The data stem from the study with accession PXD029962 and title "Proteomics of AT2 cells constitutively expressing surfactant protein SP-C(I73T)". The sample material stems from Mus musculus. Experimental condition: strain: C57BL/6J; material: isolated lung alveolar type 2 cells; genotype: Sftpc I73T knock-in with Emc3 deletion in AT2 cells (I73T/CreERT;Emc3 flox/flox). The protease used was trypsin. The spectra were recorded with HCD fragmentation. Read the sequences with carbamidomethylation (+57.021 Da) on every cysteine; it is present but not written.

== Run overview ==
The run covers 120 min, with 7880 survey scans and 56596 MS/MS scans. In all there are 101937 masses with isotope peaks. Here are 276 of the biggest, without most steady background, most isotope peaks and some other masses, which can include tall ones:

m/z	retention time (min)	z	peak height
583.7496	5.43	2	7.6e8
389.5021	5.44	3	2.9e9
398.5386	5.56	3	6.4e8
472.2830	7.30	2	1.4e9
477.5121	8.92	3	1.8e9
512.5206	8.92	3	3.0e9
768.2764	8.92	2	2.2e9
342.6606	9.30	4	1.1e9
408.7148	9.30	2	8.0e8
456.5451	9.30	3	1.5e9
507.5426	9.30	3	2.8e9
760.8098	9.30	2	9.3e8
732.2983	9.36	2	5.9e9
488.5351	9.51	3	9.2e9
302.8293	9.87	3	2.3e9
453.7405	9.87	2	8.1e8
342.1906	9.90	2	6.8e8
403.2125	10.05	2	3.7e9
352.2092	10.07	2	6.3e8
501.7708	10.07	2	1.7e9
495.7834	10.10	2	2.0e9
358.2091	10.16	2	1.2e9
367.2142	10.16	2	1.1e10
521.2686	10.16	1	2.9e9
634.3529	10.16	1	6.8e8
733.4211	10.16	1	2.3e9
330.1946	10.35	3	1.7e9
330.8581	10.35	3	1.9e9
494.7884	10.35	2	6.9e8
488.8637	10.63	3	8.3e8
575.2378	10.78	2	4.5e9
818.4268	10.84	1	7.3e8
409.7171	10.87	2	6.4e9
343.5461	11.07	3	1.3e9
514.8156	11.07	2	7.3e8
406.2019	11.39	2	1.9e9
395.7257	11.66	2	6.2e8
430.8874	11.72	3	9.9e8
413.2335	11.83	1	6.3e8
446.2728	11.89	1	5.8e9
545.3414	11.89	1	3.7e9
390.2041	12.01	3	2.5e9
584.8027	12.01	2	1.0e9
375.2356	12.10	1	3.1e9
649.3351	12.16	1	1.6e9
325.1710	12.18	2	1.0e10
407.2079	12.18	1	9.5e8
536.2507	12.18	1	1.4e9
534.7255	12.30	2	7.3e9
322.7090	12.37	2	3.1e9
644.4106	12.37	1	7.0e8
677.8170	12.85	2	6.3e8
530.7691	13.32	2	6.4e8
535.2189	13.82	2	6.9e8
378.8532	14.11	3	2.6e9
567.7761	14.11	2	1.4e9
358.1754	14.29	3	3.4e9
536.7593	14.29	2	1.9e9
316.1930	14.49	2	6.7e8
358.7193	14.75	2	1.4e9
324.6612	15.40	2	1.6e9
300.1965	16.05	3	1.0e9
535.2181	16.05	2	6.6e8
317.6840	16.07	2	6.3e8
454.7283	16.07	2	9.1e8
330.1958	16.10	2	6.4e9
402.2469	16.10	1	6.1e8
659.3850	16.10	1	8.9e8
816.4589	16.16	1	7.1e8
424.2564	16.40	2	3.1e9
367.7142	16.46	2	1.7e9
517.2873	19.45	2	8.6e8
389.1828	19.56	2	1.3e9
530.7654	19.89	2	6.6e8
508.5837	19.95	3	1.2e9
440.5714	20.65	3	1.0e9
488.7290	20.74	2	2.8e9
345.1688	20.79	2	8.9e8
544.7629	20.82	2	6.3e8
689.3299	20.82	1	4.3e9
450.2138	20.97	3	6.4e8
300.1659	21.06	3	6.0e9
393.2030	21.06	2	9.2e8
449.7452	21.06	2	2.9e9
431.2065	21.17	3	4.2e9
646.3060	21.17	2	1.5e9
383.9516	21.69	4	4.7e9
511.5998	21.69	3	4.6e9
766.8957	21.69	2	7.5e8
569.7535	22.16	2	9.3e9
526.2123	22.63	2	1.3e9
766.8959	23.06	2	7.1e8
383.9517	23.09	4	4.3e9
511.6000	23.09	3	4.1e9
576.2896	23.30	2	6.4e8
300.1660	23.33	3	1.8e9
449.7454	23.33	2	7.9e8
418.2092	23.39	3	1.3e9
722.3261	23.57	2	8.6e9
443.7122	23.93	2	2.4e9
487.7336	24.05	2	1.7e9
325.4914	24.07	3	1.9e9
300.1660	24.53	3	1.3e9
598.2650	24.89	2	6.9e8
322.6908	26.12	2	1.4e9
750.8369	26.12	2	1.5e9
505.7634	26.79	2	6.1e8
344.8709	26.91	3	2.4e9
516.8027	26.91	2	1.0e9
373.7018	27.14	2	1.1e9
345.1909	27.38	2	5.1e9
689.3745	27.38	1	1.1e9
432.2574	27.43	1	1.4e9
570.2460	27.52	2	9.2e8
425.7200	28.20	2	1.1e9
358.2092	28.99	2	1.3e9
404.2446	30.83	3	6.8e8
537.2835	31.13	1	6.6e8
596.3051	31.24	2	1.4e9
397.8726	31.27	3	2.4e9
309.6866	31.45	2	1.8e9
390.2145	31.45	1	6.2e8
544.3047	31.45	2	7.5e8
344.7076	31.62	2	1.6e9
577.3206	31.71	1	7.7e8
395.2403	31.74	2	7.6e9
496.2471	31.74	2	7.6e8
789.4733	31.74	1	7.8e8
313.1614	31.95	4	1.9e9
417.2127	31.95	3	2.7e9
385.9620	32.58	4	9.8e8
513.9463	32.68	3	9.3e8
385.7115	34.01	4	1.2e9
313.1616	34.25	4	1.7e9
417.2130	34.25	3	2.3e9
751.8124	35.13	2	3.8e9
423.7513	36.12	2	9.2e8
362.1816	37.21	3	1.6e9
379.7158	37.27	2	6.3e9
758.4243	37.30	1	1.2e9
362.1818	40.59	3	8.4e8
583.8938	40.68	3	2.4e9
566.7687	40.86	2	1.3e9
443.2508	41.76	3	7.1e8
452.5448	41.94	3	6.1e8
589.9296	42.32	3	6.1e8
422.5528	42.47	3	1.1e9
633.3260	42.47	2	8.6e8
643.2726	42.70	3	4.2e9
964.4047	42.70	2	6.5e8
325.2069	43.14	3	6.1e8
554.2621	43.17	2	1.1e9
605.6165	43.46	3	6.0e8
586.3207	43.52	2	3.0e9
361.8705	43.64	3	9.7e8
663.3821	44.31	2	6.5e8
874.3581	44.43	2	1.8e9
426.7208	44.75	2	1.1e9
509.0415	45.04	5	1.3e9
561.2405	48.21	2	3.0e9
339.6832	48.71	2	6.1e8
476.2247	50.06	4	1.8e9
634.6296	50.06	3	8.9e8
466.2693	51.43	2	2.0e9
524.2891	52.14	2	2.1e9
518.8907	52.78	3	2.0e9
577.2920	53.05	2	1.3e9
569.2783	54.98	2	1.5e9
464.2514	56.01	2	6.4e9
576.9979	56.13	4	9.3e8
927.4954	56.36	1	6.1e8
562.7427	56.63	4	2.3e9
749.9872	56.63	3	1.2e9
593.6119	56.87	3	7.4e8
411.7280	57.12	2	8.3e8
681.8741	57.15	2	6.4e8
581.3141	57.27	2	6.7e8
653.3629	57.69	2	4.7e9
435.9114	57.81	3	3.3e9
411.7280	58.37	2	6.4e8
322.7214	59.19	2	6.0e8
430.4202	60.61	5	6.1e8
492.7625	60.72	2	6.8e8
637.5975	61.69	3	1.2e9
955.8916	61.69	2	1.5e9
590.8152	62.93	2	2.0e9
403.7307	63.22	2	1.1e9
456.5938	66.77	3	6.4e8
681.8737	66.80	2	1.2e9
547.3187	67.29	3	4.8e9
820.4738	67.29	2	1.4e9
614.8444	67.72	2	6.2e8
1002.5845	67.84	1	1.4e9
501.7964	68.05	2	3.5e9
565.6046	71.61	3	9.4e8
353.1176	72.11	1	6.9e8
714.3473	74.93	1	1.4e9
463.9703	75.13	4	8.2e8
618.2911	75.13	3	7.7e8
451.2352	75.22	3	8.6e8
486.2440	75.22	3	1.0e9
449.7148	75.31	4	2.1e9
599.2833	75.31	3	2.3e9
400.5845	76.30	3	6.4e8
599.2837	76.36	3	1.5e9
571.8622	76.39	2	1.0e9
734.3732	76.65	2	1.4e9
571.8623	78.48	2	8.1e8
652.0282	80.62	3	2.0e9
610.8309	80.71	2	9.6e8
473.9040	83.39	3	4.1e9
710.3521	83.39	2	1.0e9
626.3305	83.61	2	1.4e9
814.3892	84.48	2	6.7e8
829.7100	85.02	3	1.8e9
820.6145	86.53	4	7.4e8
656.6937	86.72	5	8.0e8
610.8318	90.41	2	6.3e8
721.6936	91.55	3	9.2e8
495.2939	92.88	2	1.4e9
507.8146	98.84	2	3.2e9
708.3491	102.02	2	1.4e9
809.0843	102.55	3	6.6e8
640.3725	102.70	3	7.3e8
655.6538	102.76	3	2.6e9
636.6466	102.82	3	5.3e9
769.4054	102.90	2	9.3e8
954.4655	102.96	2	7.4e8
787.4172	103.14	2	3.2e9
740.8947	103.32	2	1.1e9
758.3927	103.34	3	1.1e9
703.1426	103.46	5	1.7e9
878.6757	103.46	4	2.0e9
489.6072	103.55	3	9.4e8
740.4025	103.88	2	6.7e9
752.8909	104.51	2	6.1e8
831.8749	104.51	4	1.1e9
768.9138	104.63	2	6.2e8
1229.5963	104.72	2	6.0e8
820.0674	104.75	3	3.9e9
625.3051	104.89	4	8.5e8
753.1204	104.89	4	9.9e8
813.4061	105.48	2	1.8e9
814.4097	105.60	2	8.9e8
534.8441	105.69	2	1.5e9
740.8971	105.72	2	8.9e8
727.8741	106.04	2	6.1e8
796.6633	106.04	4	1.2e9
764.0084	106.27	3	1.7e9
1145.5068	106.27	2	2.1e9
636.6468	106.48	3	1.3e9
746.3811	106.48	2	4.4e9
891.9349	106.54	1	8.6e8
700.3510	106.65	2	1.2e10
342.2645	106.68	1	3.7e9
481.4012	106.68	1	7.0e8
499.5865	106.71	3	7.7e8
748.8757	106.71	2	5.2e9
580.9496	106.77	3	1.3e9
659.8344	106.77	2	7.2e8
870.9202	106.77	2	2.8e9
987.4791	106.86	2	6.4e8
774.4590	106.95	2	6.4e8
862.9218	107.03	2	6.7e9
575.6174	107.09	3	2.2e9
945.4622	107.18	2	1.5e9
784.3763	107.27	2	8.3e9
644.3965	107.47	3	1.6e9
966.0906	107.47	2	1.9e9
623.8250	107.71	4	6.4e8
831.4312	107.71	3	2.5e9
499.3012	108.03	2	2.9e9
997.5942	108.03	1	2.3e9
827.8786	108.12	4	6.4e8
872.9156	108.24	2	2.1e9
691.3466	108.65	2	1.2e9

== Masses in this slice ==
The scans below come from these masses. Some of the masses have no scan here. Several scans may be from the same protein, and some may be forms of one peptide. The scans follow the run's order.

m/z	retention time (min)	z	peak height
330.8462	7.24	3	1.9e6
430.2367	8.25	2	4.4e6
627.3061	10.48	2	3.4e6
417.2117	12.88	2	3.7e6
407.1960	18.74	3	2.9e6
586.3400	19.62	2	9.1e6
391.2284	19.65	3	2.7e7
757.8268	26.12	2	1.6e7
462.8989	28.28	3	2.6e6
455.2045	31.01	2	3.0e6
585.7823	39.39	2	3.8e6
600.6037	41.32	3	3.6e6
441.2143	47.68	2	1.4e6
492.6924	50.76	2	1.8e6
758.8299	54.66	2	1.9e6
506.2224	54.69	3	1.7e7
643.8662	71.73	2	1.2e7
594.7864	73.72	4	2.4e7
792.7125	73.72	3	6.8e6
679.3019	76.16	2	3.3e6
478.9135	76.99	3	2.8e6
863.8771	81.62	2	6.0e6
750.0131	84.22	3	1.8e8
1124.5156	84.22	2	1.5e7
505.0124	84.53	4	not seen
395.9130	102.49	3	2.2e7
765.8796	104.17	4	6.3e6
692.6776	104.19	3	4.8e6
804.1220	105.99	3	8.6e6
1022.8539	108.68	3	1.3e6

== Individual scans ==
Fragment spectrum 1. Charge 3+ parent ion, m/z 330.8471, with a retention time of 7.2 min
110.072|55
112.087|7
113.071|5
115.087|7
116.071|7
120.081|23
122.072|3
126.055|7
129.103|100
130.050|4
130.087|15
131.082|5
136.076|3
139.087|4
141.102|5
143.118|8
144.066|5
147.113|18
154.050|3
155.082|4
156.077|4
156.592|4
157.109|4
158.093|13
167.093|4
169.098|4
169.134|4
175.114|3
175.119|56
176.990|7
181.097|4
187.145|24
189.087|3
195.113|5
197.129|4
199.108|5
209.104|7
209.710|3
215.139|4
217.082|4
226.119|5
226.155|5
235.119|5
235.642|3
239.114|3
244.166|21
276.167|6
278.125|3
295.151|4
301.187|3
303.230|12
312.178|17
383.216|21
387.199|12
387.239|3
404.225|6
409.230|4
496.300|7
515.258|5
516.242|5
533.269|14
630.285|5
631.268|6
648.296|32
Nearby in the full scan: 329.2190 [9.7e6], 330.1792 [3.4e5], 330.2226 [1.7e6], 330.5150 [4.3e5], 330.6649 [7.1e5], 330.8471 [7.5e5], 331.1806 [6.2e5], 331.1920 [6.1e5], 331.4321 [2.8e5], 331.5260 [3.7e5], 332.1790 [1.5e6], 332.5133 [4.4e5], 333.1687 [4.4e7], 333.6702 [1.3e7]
Peak identities: 175.12 is y(1) +R, 276.17 is y(2) +T, 404.23 is y(3) +Q, 533.27 is y(4) +E, 648.30 is y(5) +D, 215.14 is b(2) +TL, 157.11 is y(1)-18, 158.09 is y(1)-17, 387.20 is y(3)-17, 515.26 is y(4)-18, 516.24 is y(4)-17, 630.29 is y(5)-18, 631.27 is y(5)-17, 197.13 is b(2)-18, 187.15 is a(2), 112.09 is imm(R-17)
Proposed sequence: TLKDEQTR (prob. 0.99)

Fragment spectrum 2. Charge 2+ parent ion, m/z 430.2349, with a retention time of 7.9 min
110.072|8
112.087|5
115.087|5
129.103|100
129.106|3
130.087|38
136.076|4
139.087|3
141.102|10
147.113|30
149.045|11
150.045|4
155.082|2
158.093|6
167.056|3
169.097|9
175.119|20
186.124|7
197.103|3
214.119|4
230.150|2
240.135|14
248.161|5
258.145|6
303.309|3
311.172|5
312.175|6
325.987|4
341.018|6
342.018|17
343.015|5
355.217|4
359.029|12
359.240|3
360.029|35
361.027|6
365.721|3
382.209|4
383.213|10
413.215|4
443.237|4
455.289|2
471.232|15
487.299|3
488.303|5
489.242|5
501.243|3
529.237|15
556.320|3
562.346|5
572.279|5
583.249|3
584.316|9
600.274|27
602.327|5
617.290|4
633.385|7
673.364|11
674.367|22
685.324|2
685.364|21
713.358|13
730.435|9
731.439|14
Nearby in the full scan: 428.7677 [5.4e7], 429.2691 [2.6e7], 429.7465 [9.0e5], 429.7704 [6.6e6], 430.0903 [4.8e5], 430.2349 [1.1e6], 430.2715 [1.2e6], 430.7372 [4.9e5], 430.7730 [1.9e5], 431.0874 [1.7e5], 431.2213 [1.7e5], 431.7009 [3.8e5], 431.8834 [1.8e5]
Peak identities: none
Proposed sequence: no reliable match

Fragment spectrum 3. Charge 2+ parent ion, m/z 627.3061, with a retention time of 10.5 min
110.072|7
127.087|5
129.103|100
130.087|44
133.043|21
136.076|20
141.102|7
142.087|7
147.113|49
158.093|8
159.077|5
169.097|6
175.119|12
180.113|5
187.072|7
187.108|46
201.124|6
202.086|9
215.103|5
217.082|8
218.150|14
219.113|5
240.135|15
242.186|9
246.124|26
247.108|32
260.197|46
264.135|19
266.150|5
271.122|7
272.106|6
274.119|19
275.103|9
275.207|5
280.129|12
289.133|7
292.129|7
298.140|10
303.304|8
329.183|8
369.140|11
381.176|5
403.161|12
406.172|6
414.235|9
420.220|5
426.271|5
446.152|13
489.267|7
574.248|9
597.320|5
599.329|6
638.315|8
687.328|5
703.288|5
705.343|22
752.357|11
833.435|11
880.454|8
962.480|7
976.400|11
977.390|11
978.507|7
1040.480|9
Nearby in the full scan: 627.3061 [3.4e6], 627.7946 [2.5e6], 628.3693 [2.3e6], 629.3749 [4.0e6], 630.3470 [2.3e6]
Peak identities: 147.11 is y(1) +K, 260.20 is y(2) +L, 489.27 is y(4) +ND, 705.34 is y(6) +SE, 833.44 is y(7) +K, 962.48 is y(8) +E, 292.13 is b(2) +QY, 129.10 is y(1)-18, 130.09 is y(1)-17, 242.19 is y(2)-18, 687.33 is y(6)-18, 274.12 is b(2)-18, 275.10 is b(2)-17, 403.16 is b(3)-18, 976.40 is b(8)-18, 977.39 is b(8)-17, 264.14 is a(2), 446.15 is int(SEND), 136.08 is imm(Y)
Proposed sequence: QYEKSENDLK (prob. 0.99)

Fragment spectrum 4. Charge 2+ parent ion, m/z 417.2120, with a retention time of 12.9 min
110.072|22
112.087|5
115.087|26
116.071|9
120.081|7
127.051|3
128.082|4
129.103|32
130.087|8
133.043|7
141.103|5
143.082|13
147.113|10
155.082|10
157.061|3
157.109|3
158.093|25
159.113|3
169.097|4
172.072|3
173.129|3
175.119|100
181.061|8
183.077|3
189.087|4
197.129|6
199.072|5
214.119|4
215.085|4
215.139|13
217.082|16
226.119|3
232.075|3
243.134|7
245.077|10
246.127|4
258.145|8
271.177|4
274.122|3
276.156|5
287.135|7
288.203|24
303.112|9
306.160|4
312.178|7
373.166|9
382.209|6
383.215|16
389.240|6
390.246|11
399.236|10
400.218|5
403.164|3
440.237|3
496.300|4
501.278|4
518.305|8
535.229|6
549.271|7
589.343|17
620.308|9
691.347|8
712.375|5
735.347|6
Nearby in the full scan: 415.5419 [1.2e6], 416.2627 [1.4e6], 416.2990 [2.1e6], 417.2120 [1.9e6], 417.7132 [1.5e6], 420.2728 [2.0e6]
Peak identities: 147.11 is y(1) +K, 276.16 is y(2) +E, 389.24 is y(3) +L, 549.27 is y(4) +C, 620.31 is y(5) +A, 691.35 is y(6) +A, 143.08 is b(2) +AA, 214.12 is b(3) +A, 129.10 is y(1)-18, 130.09 is y(1)-17, 258.15 is y(2)-18, 115.09 is a(2), 133.04 is imm(C(cam))
Proposed sequence: AAAACLEK (prob. 0.90)

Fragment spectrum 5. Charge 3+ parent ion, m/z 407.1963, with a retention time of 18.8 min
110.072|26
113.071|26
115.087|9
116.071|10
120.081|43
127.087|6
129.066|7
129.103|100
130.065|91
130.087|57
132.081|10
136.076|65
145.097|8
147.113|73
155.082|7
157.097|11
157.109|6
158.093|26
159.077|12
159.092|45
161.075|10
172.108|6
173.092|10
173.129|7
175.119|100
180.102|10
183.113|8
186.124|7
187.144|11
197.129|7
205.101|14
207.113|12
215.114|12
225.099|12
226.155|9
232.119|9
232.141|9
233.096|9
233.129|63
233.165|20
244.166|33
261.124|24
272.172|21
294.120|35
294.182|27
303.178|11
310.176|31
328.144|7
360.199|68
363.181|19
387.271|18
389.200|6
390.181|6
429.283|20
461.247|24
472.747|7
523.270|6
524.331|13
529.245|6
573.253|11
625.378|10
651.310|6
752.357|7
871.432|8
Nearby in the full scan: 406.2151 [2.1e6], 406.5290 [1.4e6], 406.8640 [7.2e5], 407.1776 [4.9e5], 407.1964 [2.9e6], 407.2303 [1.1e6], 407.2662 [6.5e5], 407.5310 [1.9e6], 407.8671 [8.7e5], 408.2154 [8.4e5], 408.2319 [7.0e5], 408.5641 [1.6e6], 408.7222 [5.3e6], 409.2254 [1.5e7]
Peak identities: 175.12 is y(1) +R, 232.14 is y(2) +G, 303.18 is y(3) +A, 360.20 is y(4) +G, 461.25 is y(5) +T, 573.25 is b(5), 157.11 is y(1)-18, 158.09 is y(1)-17, 215.11 is y(2)-17, 183.11 is b(2)-17, 159.09 is imm(W)
Proposed sequence: KAEEDWTGAGR (prob. 0.99)

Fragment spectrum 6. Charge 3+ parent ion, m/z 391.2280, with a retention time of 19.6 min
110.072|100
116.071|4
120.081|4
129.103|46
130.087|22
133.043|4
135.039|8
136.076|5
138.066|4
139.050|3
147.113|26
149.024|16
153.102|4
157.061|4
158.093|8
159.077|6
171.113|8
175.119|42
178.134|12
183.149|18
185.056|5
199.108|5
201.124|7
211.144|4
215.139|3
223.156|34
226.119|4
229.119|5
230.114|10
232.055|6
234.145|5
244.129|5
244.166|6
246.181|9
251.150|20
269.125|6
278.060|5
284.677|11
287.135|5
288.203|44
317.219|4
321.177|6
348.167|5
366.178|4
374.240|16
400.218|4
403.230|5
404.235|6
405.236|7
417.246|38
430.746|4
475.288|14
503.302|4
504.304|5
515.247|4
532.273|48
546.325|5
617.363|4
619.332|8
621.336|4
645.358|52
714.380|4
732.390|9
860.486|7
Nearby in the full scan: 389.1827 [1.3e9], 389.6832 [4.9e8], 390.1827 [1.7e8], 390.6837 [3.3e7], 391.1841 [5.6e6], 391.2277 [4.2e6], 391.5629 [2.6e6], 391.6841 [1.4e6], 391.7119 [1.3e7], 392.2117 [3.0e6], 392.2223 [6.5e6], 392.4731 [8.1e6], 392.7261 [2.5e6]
Peak identities: 147.11 is y(1) +K, 246.18 is y(2) +V, 317.22 is y(3) +A, 374.24 is y(4) +G, 475.29 is y(5) +T, 546.33 is y(6) +A, 617.36 is y(7) +A, 732.39 is y(8) +D, 860.49 is y(9) +K, 430.75 is y(9)(2+), 199.11 is b(2) +TP, 129.10 is y(1)-18, 130.09 is y(1)-17, 714.38 is y(8)-18, 171.11 is a(2)
Proposed sequence: TPIKDAATGAVK (prob. 0.99)

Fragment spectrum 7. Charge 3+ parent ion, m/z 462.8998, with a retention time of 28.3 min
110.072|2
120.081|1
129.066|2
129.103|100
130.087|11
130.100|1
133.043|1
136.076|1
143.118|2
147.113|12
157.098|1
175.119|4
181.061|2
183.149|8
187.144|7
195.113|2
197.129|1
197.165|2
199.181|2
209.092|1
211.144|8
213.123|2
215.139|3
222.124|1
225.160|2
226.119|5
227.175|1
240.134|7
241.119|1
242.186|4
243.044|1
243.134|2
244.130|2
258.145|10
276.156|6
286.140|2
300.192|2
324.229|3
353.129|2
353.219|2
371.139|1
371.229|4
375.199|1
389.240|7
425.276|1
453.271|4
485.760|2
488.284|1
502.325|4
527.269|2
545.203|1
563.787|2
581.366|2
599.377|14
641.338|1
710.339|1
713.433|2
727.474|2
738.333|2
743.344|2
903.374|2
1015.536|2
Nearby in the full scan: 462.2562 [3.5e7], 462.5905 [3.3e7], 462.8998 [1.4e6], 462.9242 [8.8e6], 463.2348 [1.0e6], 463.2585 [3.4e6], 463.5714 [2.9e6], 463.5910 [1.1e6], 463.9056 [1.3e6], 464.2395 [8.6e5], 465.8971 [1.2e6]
Peak identities: 175.12 is y(1) +R, 527.27 is y(4) +HQS, 743.34 is y(6) +SE, 903.37 is y(7) +C, 215.14 is b(2) +TL, 371.23 is b(4) +VG, 197.13 is b(2)-18, 353.22 is b(4)-18, 187.14 is a(2), 110.07 is imm(H), 133.04 is imm(C(cam))
Proposed sequence: TLVGICSEHQSR (prob. 0.90)

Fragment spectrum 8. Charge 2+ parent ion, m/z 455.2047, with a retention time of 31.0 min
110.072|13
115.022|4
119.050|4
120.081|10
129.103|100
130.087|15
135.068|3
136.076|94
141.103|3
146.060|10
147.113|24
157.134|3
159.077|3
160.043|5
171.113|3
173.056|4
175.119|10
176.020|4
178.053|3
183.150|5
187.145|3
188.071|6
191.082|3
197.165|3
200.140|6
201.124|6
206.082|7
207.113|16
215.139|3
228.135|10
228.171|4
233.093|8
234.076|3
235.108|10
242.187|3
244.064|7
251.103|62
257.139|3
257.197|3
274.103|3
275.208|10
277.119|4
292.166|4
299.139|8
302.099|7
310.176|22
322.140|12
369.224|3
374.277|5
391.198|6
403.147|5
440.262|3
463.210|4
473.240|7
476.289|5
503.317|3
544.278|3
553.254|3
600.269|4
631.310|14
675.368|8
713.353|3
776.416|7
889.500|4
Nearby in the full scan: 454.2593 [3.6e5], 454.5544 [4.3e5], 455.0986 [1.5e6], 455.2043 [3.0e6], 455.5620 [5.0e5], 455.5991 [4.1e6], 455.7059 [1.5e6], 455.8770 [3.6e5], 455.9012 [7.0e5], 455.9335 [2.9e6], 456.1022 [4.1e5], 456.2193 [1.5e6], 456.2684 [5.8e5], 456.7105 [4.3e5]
Peak identities: 147.11 is y(1) +K, 310.18 is y(2) +Y, 473.24 is y(3) +Y, 544.28 is y(4) +A, 631.31 is y(5) +S, 129.10 is y(1)-18, 130.09 is y(1)-17, 292.17 is y(2)-18, 251.10 is a(2), 322.14 is int(YSA), 136.08 is imm(Y)
Proposed sequence: DYSAYYK (prob. 0.98)
Likely interfering peptide: LKYALTGDEVKK/3 at m/z 455.60, with 242.19 is b(2), 275.21 is y(2), 374.28 is y(3), 476.29 is b(4), 503.32 is y(4), 675.37 is y(6), 776.42 is y(7), 889.50 is y(8)

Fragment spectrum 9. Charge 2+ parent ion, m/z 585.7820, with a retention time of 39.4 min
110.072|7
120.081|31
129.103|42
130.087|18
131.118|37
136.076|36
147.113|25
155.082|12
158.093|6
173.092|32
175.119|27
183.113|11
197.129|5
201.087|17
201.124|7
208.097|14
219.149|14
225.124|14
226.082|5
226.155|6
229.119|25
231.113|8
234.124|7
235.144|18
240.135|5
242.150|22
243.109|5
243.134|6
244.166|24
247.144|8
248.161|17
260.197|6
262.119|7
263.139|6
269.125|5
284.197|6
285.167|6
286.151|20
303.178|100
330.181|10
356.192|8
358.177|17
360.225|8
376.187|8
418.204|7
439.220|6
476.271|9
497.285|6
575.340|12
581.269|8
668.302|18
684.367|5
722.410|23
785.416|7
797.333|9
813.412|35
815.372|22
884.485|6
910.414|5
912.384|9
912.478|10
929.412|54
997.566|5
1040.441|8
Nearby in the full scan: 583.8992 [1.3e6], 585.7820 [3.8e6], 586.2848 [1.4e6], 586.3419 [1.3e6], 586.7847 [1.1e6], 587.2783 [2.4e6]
Peak identities: 175.12 is y(1) +R, 303.18 is y(2) +Q, 418.20 is y(3) +D, 581.27 is y(4) +Y, 668.30 is y(5) +S, 815.37 is y(6) +F, 929.41 is y(7) +N, 242.15 is b(2) +LQ, 356.19 is b(3) +N, 158.09 is y(1)-17, 285.17 is y(2)-18, 286.15 is y(2)-17, 912.38 is y(7)-17, 1040.44 is y(8)-17, 225.12 is b(2)-17, 120.08 is imm(F), 136.08 is imm(Y)
Proposed sequence: LQNFSYDQR (prob. 0.99)

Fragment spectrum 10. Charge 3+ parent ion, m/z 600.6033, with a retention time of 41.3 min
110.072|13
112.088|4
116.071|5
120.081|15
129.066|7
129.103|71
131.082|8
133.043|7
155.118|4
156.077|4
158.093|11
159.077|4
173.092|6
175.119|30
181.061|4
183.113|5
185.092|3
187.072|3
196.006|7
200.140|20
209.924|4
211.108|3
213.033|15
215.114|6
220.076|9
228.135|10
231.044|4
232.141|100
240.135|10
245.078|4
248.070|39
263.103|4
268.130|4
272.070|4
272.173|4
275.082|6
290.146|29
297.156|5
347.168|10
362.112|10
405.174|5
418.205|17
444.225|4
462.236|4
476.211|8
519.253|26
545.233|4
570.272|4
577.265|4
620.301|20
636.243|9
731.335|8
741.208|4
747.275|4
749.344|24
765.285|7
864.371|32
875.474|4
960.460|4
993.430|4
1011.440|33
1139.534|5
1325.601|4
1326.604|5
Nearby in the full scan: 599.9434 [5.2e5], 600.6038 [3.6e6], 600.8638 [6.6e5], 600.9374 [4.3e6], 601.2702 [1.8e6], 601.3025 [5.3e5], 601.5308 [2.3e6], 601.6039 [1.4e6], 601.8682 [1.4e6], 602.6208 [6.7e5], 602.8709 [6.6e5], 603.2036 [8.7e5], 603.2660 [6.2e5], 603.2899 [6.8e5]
Peak identities: 175.12 is y(1) +R, 232.14 is y(2) +G, 347.17 is y(3) +D, 418.21 is y(4) +A, 519.25 is y(5) +T, 620.30 is y(6) +T, 749.34 is y(7) +E, 864.37 is y(8) +D, 1011.44 is y(9) +F, 1139.53 is y(10) +K, 570.27 is y(10)(2+), 1325.60 is y(12) +GE, 248.07 is b(2) +SC, 362.11 is b(3) +N, 158.09 is y(1)-17, 215.11 is y(2)-17, 731.34 is y(7)-18, 993.43 is y(9)-18, 220.08 is a(2), 159.08 is int(GE-28), 173.09 is int(TA), 187.07 is int(GE), 200.14 is int(NL-28), 228.14 is int(NL), 245.08 is int(DE), 263.10 is int(FD), 275.08 is int(CN), 462.24 is int(GEKF), 112.09 is imm(R-17), 120.08 is imm(F), 133.04 is imm(C(cam)), 1326.60 is y(12) iso1
Proposed sequence: SCNLGEKFDETTADGR (prob. 0.99)

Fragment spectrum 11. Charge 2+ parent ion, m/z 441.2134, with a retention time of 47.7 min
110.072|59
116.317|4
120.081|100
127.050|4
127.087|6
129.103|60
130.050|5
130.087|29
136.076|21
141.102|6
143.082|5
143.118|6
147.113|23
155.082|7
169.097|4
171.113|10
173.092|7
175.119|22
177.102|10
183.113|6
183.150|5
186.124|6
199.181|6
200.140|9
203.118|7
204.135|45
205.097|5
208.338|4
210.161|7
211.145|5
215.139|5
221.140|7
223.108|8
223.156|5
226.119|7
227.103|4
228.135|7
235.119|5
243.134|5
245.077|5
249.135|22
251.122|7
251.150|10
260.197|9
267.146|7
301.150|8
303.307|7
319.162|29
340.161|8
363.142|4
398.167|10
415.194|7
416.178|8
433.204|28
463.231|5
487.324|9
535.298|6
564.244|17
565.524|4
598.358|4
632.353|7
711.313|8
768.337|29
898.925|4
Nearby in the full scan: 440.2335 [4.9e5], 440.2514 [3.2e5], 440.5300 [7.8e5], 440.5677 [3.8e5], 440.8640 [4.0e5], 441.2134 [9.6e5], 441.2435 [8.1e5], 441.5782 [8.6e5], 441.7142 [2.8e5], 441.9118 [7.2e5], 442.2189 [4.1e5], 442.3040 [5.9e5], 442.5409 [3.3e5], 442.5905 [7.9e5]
Peak identities: 147.11 is y(1) +K, 204.14 is y(2) +G, 319.16 is y(3) +N(+0.98), 433.20 is y(4) +N, 564.24 is y(5) +M, 711.31 is y(6) +F, 768.34 is y(7) +G, 171.11 is b(2) +IG, 129.10 is y(1)-18, 130.09 is y(1)-17, 186.12 is y(2)-18, 301.15 is y(3)-18, 415.19 is y(4)-18, 416.18 is y(4)-17, 143.12 is a(2), 177.10 is int(GF-28), 205.10 is int(GF), 120.08 is imm(F)
Proposed sequence: IGFMNN(+0.98)GK (prob. 0.99)

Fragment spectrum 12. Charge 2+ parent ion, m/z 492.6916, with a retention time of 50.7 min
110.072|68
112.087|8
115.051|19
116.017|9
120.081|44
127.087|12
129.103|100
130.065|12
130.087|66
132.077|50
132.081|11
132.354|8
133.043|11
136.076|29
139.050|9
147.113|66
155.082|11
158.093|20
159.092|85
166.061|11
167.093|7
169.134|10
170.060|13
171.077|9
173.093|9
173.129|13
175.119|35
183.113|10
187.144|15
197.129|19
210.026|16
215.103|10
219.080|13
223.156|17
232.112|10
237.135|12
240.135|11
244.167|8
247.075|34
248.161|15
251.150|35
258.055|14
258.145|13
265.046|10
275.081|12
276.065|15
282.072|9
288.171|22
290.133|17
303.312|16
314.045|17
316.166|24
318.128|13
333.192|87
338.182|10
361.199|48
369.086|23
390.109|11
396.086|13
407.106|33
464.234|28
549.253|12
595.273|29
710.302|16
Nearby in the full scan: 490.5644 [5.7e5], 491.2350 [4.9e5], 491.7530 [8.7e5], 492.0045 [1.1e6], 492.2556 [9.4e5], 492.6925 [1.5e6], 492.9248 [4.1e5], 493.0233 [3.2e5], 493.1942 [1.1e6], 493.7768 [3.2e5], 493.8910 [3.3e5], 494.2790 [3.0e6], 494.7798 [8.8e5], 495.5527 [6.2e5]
Peak identities: 147.11 is y(1) +K, 333.19 is y(2) +W, 464.23 is y(3) +M, 595.27 is y(4) +M, 710.30 is y(5) +D, 275.08 is b(2) +NC, 390.11 is b(3) +D, 129.10 is y(1)-18, 130.09 is y(1)-17, 316.17 is y(2)-17, 258.06 is b(2)-17, 407.11 is int(CDM), 133.04 is imm(C(cam)), 159.09 is imm(W)
Proposed sequence: NCDMMWK (prob. 0.99)

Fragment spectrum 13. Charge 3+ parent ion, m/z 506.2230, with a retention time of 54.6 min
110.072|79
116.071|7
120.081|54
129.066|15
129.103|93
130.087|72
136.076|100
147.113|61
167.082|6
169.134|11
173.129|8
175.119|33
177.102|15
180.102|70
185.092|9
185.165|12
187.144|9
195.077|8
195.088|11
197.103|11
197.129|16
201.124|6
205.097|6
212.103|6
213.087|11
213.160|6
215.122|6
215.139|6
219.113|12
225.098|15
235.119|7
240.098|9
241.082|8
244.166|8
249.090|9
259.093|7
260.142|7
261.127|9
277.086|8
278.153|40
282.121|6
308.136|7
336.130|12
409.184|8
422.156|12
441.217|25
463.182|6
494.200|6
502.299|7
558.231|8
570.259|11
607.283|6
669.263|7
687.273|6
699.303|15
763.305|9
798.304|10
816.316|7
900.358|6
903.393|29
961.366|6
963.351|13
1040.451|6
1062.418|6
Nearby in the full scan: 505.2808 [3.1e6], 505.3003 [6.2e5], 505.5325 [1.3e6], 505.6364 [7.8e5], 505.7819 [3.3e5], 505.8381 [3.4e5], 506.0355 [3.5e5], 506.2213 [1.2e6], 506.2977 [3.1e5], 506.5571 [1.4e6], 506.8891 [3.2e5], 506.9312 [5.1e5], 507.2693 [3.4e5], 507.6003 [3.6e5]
Peak identities: 147.11 is y(1) +K, 278.15 is y(2) +M, 441.22 is y(3) +Y, 570.26 is y(4) +E, 699.30 is y(5) +E, 903.39 is y(7) +GF, 1040.45 is y(8) +H, 261.13 is b(2) +LM(+15.99), 129.10 is y(1)-18, 130.09 is y(1)-17, 260.14 is y(2)-18, 197.13 is b(2)-64, 607.28 is b(6)-64, 177.10 is int(GF-28), 195.09 is int(HG), 197.10 is int(SH-28), 205.10 is int(GF), 225.10 is int(SH), 241.08 is int(EE-18), 249.09 is int(M(+15.99)E-28), 259.09 is int(EE), 277.09 is int(M(+15.99)E), 282.12 is int(SHG), 422.16 is int(EEY), 463.18 is int(GFEE), 110.07 is imm(H), 120.08 is imm(F), 136.08 is imm(Y)
Proposed sequence: LM(+15.99)ESHGFEEYMK (prob. 0.99)

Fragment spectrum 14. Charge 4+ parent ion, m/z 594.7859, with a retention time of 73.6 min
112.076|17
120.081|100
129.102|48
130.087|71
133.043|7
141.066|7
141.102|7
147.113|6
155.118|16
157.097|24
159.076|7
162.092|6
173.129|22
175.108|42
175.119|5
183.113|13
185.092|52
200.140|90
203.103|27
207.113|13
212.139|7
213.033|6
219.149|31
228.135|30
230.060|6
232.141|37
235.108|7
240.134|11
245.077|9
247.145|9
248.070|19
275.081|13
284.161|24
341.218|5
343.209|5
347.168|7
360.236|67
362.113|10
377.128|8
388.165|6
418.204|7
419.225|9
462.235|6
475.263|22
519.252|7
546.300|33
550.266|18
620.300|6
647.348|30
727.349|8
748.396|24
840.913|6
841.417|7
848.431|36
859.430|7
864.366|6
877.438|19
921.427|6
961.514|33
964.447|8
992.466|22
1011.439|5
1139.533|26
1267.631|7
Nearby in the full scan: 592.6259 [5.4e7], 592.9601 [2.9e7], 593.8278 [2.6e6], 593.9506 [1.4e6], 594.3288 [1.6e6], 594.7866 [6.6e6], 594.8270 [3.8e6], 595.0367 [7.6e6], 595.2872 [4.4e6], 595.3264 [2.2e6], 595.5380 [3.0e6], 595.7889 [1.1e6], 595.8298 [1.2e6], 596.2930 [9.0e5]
Peak identities: 147.11 is y(1) +K, 360.24 is y(3) +GR, 475.26 is y(4) +D, 546.30 is y(5) +A, 647.35 is y(6) +T, 748.40 is y(7) +T, 877.44 is y(8) +E, 992.47 is y(9) +D, 1139.53 is y(10) +F, 1267.63 is y(11) +K, 727.35 is y(13)(2+) +GE, 840.91 is y(15)(2+) +NL, 964.45 is y(17)(2+) +SC, 203.10 is b(2) +TT, 129.10 is y(1)-18, 130.09 is y(1)-17, 343.21 is y(3)-17, 859.43 is y(8)-18, 185.09 is b(2)-18, 284.16 is b(3)-18, 175.11 is a(2), 207.11 is int(FS-28), 219.15 is int(VF-28), 230.06 is int(SC-18), 235.11 is int(FS), 245.08 is int(DE), 247.15 is int(VF), 248.07 is int(SC), 275.08 is int(CN), 362.11 is int(SCN), 388.17 is int(CNL), 462.24 is int(GEKF), 120.08 is imm(F), 133.04 is imm(C(cam)), 841.42 is y(15)(2+) iso1
Proposed sequence: TTVFSCNLGEKFDETTADGRK (prob. 0.99)
Likely interfering peptide: NIIGLQMGTNK/2 at m/z 594.83, with 228.14 is b(2), 341.22 is b(3), 419.23 is y(4), 550.27 is y(5), 848.43 is y(8), 961.51 is y(9)

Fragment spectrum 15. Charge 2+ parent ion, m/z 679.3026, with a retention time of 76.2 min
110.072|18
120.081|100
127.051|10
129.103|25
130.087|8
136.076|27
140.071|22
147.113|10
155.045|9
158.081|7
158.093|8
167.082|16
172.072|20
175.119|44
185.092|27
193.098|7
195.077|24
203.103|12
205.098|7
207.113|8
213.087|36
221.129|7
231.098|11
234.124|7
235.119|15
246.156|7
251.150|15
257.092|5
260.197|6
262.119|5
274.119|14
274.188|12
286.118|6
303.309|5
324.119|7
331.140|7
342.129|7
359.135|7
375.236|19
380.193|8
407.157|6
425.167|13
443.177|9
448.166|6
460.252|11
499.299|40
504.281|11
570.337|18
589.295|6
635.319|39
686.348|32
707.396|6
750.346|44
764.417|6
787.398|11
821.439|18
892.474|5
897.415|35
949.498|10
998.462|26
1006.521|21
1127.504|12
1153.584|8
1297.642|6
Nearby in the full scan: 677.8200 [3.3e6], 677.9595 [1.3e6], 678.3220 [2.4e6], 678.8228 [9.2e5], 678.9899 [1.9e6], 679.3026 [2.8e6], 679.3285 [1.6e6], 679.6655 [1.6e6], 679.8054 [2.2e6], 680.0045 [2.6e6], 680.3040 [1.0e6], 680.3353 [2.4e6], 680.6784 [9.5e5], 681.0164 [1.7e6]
Peak identities: 175.12 is y(1) +R, 375.24 is y(3) +SL, 504.28 is y(4) +E, 635.32 is y(5) +M, 750.35 is y(6) +D, 897.42 is y(7) +F, 998.46 is y(8) +T, 1127.50 is y(9) +E, 231.10 is b(2) +ET, 158.09 is y(1)-17, 213.09 is b(2)-18, 342.13 is b(3)-18, 443.18 is b(4)-18, 203.10 is a(2), 120.08 is imm(F)
Proposed sequence: ETETFDMESLR (prob. 0.99)
Likely interfering peptide: GNFGGSFAGSFGGAGGHAPGVAR/3 at m/z 678.99, with 172.07 is b(2), 246.16 is y(2), 499.30 is y(5), 570.34 is y(6), 707.40 is y(7), 764.42 is y(8), 821.44 is y(9), 892.47 is y(10), 949.50 is y(11), 1006.52 is y(12), 1153.58 is y(13), 1297.64 is y(15)

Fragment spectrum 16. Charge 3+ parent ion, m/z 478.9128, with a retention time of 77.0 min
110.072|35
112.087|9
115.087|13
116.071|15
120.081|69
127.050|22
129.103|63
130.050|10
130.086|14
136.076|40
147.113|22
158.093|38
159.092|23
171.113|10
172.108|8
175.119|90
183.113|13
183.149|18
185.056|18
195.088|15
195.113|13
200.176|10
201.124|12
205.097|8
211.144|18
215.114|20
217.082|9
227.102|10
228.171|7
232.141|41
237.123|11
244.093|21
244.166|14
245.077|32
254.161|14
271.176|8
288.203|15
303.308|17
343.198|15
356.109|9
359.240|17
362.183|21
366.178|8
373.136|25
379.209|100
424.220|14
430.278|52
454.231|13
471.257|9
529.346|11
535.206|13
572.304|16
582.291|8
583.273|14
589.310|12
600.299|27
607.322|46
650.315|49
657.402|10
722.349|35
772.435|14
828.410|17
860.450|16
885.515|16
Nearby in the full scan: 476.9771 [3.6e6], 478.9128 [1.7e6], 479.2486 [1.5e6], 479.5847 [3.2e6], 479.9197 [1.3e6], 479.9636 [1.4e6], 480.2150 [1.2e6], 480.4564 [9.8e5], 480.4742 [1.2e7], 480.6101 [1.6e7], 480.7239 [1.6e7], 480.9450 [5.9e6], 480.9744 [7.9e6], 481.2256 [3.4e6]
Peak identities: 175.12 is y(1) +R, 232.14 is y(2) +G, 379.21 is y(3) +F, 607.32 is y(5) +EV, 722.35 is y(6) +D, 228.17 is b(2) +KV, 343.20 is b(3) +D, 471.26 is b(4) +Q, 600.30 is b(5) +E, 828.41 is b(7) +LD, 158.09 is y(1)-17, 215.11 is y(2)-17, 362.18 is y(3)-17, 589.31 is y(5)-18, 211.14 is b(2)-17, 454.23 is b(4)-17, 582.29 is b(5)-18, 583.27 is b(5)-17, 200.18 is a(2), 572.30 is a(5), 205.10 is int(FG), 217.08 is int(DE-28), 244.09 is int(DQ), 245.08 is int(DE), 373.14 is int(DQE), 112.09 is imm(R-17), 120.08 is imm(F)
Proposed sequence: KVDQELDEVFGR (prob. 0.99)
Likely interfering peptide: GNWGHLDQVAALR/3 at m/z 479.58, with 288.20 is y(2), 359.24 is y(3), 430.28 is y(4), 529.35 is y(5), 657.40 is y(6), 772.44 is y(7), 885.52 is y(8)

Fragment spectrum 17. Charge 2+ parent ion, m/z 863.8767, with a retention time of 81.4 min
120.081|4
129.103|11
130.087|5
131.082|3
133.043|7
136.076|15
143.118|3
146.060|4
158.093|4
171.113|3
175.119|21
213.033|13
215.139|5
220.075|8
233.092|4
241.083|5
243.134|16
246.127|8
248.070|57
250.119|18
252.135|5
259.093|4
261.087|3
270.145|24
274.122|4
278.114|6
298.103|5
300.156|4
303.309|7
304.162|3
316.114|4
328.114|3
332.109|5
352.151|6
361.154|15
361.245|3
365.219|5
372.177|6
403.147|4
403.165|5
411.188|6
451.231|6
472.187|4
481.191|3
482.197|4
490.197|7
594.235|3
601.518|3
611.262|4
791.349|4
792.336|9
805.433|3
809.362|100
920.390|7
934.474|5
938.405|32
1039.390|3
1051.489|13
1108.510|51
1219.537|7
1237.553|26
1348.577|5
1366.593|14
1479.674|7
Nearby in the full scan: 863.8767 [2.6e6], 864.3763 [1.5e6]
Peak identities: 175.12 is y(1) +R, 304.16 is y(2) +E, 451.23 is y(3) +F, 611.26 is y(4) +C, 809.36 is y(6) +PT, 938.41 is y(7) +E, 1051.49 is y(8) +L, 1108.51 is y(9) +G, 1237.55 is y(10) +E, 1366.59 is y(11) +E, 1479.67 is y(12) +L, 248.07 is b(2) +SC, 361.15 is b(3) +L, 490.20 is b(4) +E, 158.09 is y(1)-17, 594.24 is y(4)-17, 791.35 is y(6)-18, 792.34 is y(6)-17, 920.39 is y(7)-18, 1219.54 is y(10)-18, 1348.58 is y(11)-18, 472.19 is b(4)-18, 220.08 is a(2), 143.12 is int(GL-28), 171.11 is int(GL), 215.14 is int(LE-28), 241.08 is int(EE-18), 243.13 is int(LE), 246.13 is int(CL-28), 259.09 is int(EE), 274.12 is int(CL), 298.10 is int(EEG-18), 300.16 is int(EGL), 316.11 is int(EEG), 372.18 is int(LEE), 403.17 is int(CLE), 120.08 is imm(F), 133.04 is imm(C(cam))
Proposed sequence: SCLEEGLEPTCFER (prob. 0.99)

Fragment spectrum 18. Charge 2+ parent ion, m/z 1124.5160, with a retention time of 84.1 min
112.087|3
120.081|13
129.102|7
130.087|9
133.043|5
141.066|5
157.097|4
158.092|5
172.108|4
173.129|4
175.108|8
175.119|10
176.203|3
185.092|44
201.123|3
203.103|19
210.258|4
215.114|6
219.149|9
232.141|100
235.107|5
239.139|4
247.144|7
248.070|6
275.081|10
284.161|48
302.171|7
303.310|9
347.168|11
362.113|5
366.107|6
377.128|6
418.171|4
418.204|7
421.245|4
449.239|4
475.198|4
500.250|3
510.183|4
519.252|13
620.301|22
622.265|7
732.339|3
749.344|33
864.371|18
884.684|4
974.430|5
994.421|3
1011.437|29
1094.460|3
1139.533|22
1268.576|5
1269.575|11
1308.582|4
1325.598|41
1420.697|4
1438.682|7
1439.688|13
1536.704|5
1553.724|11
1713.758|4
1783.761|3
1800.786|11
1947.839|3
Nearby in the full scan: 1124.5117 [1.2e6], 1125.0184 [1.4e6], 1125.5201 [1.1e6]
Compared with scan 14, the neutral mass is about 128.10 Da lighter. Recurring here: scan 14's b(2). Moved by the same mass: that scan's y(3) to 232.14 (y(2) here), y(4) to 347.17 (y(3) here), y(5) to 418.20 (y(4) here), y(6) to 519.25 (y(5) here), y(7) to 620.30 (y(6) here).
Peak identities: 175.12 is y(1) +R, 232.14 is y(2) +G, 347.17 is y(3) +D, 418.20 is y(4) +A, 519.25 is y(5) +T, 620.30 is y(6) +T, 749.34 is y(7) +E, 864.37 is y(8) +D, 1011.44 is y(9) +F, 1139.53 is y(10) +K, 1268.58 is y(11) +E, 1325.60 is y(12) +G, 1438.68 is y(13) +L, 203.10 is b(2) +TT, 302.17 is b(3) +V, 449.24 is b(4) +F, 158.09 is y(1)-17, 215.11 is y(2)-17, 994.42 is y(9)-17, 1308.58 is y(12)-17, 185.09 is b(2)-18, 284.16 is b(3)-18, 175.11 is a(2), 421.25 is a(4), 173.13 is int(TV-28), 201.12 is int(TV), 219.15 is int(VF-28), 235.11 is int(FS), 247.14 is int(VF), 248.07 is int(SC), 275.08 is int(CN), 362.11 is int(SCN), 475.20 is int(SCNL), 112.09 is imm(R-17), 120.08 is imm(F), 133.04 is imm(C(cam))
Proposed sequence: TTVFSCNLGEKFDETTADGR (prob. 0.99)

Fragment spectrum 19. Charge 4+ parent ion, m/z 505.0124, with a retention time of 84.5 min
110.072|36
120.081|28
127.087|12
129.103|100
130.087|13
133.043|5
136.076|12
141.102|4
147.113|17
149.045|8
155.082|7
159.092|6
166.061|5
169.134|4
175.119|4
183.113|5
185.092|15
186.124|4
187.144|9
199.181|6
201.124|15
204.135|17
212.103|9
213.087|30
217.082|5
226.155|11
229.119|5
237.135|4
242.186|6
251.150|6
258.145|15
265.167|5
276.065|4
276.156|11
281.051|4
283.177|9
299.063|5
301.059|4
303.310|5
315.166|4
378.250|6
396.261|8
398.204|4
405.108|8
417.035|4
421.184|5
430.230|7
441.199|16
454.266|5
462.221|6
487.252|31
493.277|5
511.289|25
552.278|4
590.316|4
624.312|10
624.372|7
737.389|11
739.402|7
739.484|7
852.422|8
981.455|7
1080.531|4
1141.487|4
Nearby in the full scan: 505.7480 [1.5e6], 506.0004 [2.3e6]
Peak identities: 147.11 is y(1) +K, 204.14 is y(2) +G, 430.23 is y(4) +PE, 487.25 is y(5) +G, 624.31 is y(6) +H, 737.39 is y(7) +I, 852.42 is y(8) +D, 1080.53 is y(10) +DI, 155.08 is b(2) +GP, 283.18 is b(3) +K, 396.26 is b(4) +L, 511.29 is b(5) +D, 624.37 is b(6) +I, 739.40 is b(7) +D, 129.10 is y(1)-18, 130.09 is y(1)-17, 186.12 is y(2)-18, 315.17 is y(3)-18, 265.17 is b(3)-18, 378.25 is b(4)-18, 493.28 is b(5)-18, 127.09 is a(2), 421.18 is int(HGPE), 441.20 is int(PDID), 454.27 is int(PKLD), 110.07 is imm(H)
Proposed sequence: GPKLDIDTPDIDIHGPEGK (prob. 0.99)

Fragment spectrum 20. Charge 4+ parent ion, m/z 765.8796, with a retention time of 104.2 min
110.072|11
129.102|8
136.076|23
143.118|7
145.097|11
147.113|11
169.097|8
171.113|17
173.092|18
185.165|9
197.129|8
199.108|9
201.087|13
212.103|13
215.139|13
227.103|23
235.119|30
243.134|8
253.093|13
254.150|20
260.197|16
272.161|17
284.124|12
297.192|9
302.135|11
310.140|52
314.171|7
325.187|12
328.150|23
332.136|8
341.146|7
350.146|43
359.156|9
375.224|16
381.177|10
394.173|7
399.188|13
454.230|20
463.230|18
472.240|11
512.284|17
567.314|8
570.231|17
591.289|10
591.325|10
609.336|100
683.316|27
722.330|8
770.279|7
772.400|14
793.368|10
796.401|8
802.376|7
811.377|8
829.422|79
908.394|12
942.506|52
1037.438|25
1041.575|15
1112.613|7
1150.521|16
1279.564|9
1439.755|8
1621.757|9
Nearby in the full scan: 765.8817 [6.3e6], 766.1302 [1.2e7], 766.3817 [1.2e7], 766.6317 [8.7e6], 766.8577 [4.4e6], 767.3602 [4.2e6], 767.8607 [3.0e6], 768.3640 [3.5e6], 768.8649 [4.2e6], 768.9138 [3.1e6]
Peak identities: 147.11 is y(1) +K, 260.20 is y(2) +I, 375.22 is y(3) +D, 512.28 is y(4) +H, 609.34 is y(5) +P, 772.40 is y(6) +Y, 829.42 is y(7) +G, 942.51 is y(8) +I, 1041.58 is y(9) +V, 1112.61 is y(10) +A, 1439.76 is y(13) +PET, 171.11 is b(2) +LG, 272.16 is b(3) +T, 472.24 is b(5) +AE, 1621.76 is b(16), 811.38 is b(16)(2+), 129.10 is y(1)-18, 591.33 is y(5)-18, 254.15 is b(3)-18, 325.19 is b(4)-18, 454.23 is b(5)-18, 567.31 is b(6)-18, 802.38 is b(16)-18(2+), 143.12 is a(2), 145.10 is int(TA-28), 169.10 is int(PA), 173.09 is int(TA), 197.13 is int(VP), 199.11 is int(PE-28), 201.09 is int(AE), 215.14 is int(EI-28), 227.10 is int(PE), 235.12 is int(HP), 243.13 is int(EI), 253.09 is int(DH), 284.12 is int(TAE-18), 302.14 is int(TAE), 310.14 is int(PET-18), 314.17 is int(AEI), 328.15 is int(PET), 350.15 is int(DHP), 359.16 is int(GTAE), 399.19 is int(PETA), 463.23 is int(PHDI), 110.07 is imm(H), 136.08 is imm(Y)
Proposed sequence: LGTAEIEDAMADHPAVPETAVIGYPHDIK (prob. 0.99)

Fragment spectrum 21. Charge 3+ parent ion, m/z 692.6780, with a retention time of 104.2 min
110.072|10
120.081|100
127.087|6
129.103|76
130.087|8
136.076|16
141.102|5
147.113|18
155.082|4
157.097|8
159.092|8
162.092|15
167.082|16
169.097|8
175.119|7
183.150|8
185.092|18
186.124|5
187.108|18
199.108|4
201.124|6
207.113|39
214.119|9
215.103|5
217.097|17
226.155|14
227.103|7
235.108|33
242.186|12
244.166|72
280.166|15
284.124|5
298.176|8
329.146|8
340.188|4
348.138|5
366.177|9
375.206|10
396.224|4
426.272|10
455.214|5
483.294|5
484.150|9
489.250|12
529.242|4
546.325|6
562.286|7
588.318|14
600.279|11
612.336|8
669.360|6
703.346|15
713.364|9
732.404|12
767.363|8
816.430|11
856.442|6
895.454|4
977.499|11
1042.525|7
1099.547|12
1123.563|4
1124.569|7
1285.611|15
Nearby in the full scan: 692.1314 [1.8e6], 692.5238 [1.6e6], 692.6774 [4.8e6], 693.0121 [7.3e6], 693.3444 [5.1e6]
Peak identities: 147.11 is y(1) +K, 244.17 is y(2) +P, 375.21 is y(3) +M, 489.25 is y(4) +N, 588.32 is y(5) +V, 703.35 is y(6) +D, 816.43 is y(7) +L, 1042.53 is y(9) +PE, 1099.55 is y(10) +G, 1285.61 is y(12) +GE, 235.11 is b(2) +FS, 129.10 is y(1)-18, 130.09 is y(1)-17, 226.16 is y(2)-18, 217.10 is b(2)-18, 348.14 is b(3)-18, 207.11 is a(2), 127.09 is int(GP-28), 155.08 is int(GP), 157.10 is int(PS-28), 167.08 is int(PS-18), 185.09 is int(PS), 186.12 is int(KG), 187.11 is int(DV-28), 199.11 is int(PE-28), 201.12 is int(SL), 214.12 is int(VN), 215.10 is int(DV), 227.10 is int(PE), 242.19 is int(LK), 280.17 is int(PSL-18), 284.12 is int(EGP), 298.18 is int(PSL), 329.15 is int(DVN), 340.19 is int(PEL), 426.27 is int(PSLK), 455.21 is int(PELD), 483.29 is int(PSLKG), 612.34 is int(PSLKGE), 120.08 is imm(F)
Proposed sequence: FSMPSLKGEGPELDVNMPK (prob. 0.99)

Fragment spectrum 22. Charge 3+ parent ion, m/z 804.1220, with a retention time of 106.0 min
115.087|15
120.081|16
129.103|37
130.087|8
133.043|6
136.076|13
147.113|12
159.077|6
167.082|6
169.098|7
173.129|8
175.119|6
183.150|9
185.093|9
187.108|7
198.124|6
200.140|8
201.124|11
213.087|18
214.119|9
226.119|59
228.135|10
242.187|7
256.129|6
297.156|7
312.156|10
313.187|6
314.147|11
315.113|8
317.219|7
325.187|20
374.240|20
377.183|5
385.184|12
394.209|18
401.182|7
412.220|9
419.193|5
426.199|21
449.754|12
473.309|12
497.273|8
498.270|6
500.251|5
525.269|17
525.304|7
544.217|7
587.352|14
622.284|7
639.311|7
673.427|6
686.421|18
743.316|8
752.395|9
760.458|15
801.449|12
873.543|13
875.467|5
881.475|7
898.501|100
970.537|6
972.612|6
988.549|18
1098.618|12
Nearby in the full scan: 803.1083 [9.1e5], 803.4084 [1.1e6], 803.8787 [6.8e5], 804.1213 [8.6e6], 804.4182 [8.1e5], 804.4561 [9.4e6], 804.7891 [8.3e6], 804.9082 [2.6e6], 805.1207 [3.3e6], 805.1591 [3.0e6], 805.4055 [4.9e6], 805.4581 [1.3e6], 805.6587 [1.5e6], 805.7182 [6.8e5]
Peak identities: 147.11 is y(1) +K, 374.24 is y(3) +NL, 473.31 is y(4) +V, 587.35 is y(5) +N, 686.42 is y(6) +V, 801.45 is y(7) +D, 898.50 is y(8) +P, 449.75 is y(8)(2+), 1098.62 is y(10) +SI, 242.19 is b(2) +IK, 988.55 is b(10), 129.10 is y(1)-18, 130.09 is y(1)-17, 881.48 is y(8)-17, 875.47 is y(17)-17(2+), 970.54 is b(10)-18, 256.13 is int(APS), 297.16 is int(APQ), 312.16 is int(PDV), 313.19 is int(VNV), 325.19 is int(PQV), 412.22 is int(PQVS), 419.19 is int(PSFS), 426.20 is int(PDVN), 525.27 is int(PDVNV), 525.30 is int(PQVSI), 639.31 is int(PDVNVN), 120.08 is imm(F)
Proposed sequence: IKAPSFSVSAPQVSIPDVNVNLK (prob. 0.90)

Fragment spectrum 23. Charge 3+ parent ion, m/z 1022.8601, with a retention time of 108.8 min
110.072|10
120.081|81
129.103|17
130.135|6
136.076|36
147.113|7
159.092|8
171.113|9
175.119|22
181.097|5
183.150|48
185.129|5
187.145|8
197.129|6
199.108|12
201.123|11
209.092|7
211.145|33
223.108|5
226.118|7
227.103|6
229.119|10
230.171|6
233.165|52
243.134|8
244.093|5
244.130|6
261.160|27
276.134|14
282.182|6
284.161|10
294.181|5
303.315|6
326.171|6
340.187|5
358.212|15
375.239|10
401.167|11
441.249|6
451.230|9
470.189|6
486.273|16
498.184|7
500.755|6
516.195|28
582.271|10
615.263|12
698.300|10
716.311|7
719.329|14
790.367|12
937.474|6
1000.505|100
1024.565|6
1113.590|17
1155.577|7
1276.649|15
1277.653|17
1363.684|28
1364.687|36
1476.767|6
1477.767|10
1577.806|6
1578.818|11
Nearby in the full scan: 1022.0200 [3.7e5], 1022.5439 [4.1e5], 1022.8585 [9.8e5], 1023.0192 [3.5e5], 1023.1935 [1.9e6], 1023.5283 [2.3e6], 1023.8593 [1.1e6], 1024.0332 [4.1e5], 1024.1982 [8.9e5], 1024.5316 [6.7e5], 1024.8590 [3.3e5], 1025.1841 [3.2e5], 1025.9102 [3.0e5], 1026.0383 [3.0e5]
Peak identities: 175.12 is y(1) +R, 451.23 is y(3) +FE, 226.12 is y(3)(2+), 582.27 is y(4) +M, 719.33 is y(5) +H, 790.37 is y(6) +A, 1000.51 is y(8) +PL, 500.76 is y(8)(2+), 1113.59 is y(9) +L, 1276.65 is y(10) +Y, 1363.68 is y(11) +S, 1476.77 is y(12) +I, 1577.81 is y(13) +T, 261.16 is b(2) +FL, 233.17 is a(2), 171.11 is int(PT-28), 181.10 is int(PT-18), 183.15 is int(PI-28), 185.13 is int(LA), 199.11 is int(PT), 201.12 is int(VT), 209.09 is int(EP-18), 211.15 is int(PI), 227.10 is int(EP), 243.13 is int(LE), 276.13 is int(FQ), 282.18 is int(PLA), 340.19 is int(LEP), 358.21 is int(PIF), 401.17 is int(PTSD), 486.27 is int(PIFQ), 516.20 is int(PTSDD), 615.26 is int(PTSDDV), 110.07 is imm(H), 120.08 is imm(F), 136.08 is imm(Y), 1277.65 is y(10) iso1, 1364.69 is y(11) iso1, 1477.77 is y(12) iso1
Proposed sequence: FLEPIFQPTSDDVTISYLPLAHMFER (prob. 0.90)

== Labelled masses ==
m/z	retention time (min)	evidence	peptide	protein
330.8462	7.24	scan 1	TLKDEQTR	Taok3
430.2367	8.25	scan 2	no label	-
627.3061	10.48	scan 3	QYEKSENDLK	Psmc6
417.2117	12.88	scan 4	AAAACLEK	Unc45a
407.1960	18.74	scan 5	KAEEDWTGAGR	Cyp4v2
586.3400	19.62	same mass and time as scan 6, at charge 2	TPIKDAATGAVK	Acadvl
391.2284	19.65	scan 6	TPIKDAATGAVK	Acadvl
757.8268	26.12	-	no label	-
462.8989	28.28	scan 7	TLVGICSEHQSR	Unc45a
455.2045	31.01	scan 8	DYSAYYK	Krt13 (or a close relative), a contaminant
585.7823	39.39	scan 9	LQNFSYDQR	Rbm12
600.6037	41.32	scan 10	SCNLGEKFDETTADGR	Fabp5
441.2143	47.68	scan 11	IGFMNN(+0.98)GK	Aox3
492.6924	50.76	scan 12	NCDMMWK	Qdpr
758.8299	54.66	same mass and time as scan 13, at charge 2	LM(+15.99)ESHGFEEYMK	Fabp5
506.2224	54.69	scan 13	LM(+15.99)ESHGFEEYMK	Fabp5
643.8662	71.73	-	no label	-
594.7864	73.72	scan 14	TTVFSCNLGEKFDETTADGRK	Fabp5
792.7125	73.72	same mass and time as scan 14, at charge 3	TTVFSCNLGEKFDETTADGRK	Fabp5
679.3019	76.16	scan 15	ETETFDMESLR	Taok3
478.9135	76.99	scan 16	KVDQELDEVFGR	Cyp4v2
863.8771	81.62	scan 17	SCLEEGLEPTCFER	Fmo3
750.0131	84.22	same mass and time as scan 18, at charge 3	TTVFSCNLGEKFDETTADGR	Fabp5
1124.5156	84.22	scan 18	TTVFSCNLGEKFDETTADGR	Fabp5
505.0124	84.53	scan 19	GPKLDIDTPDIDIHGPEGK	Ahnak
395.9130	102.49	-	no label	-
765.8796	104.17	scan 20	LGTAEIEDAMADHPAVPETAVIGYPHDIK	Acss1
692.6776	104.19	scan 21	FSMPSLKGEGPELDVNMPK	Ahnak
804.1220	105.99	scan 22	IKAPSFSVSAPQVSIPDVNVNLK	Ahnak
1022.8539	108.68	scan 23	FLEPIFQPTSDDVTISYLPLAHMFER	Acsl5

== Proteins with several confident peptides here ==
- Scans 1 and 15: 2 peptides of Serine/threonine-protein kinase TAO3 (Taok3, Q8BYC6). These scans cover residues 756-763 and 871-881 of its 898 residues.
- Scans 4 and 7: 2 peptides of Protein unc-45 homolog A (Unc45a, Q99KD5). These scans cover residues 218-229 and 923-930 of its 944 residues.
- Scans 5 and 16: 2 peptides of Cytochrome P450 4V2 (Cyp4v2, Q9DBW0). These scans cover residues 277-287 and 354-365 of its 525 residues.
- Scans 10, 13, 14 and 18: 4 peptides of Fatty acid-binding protein 5 (Fabp5, Q05816). These scans cover residues 13-24 and 62-82 of its 135 residues.
- Scans 19, 21 and 22: 3 peptides of AHNAK nucleoprotein (Ahnak, E9Q616). These scans cover residues 1005-1023, 4335-4353 and 4962-4984 of its 5656 residues.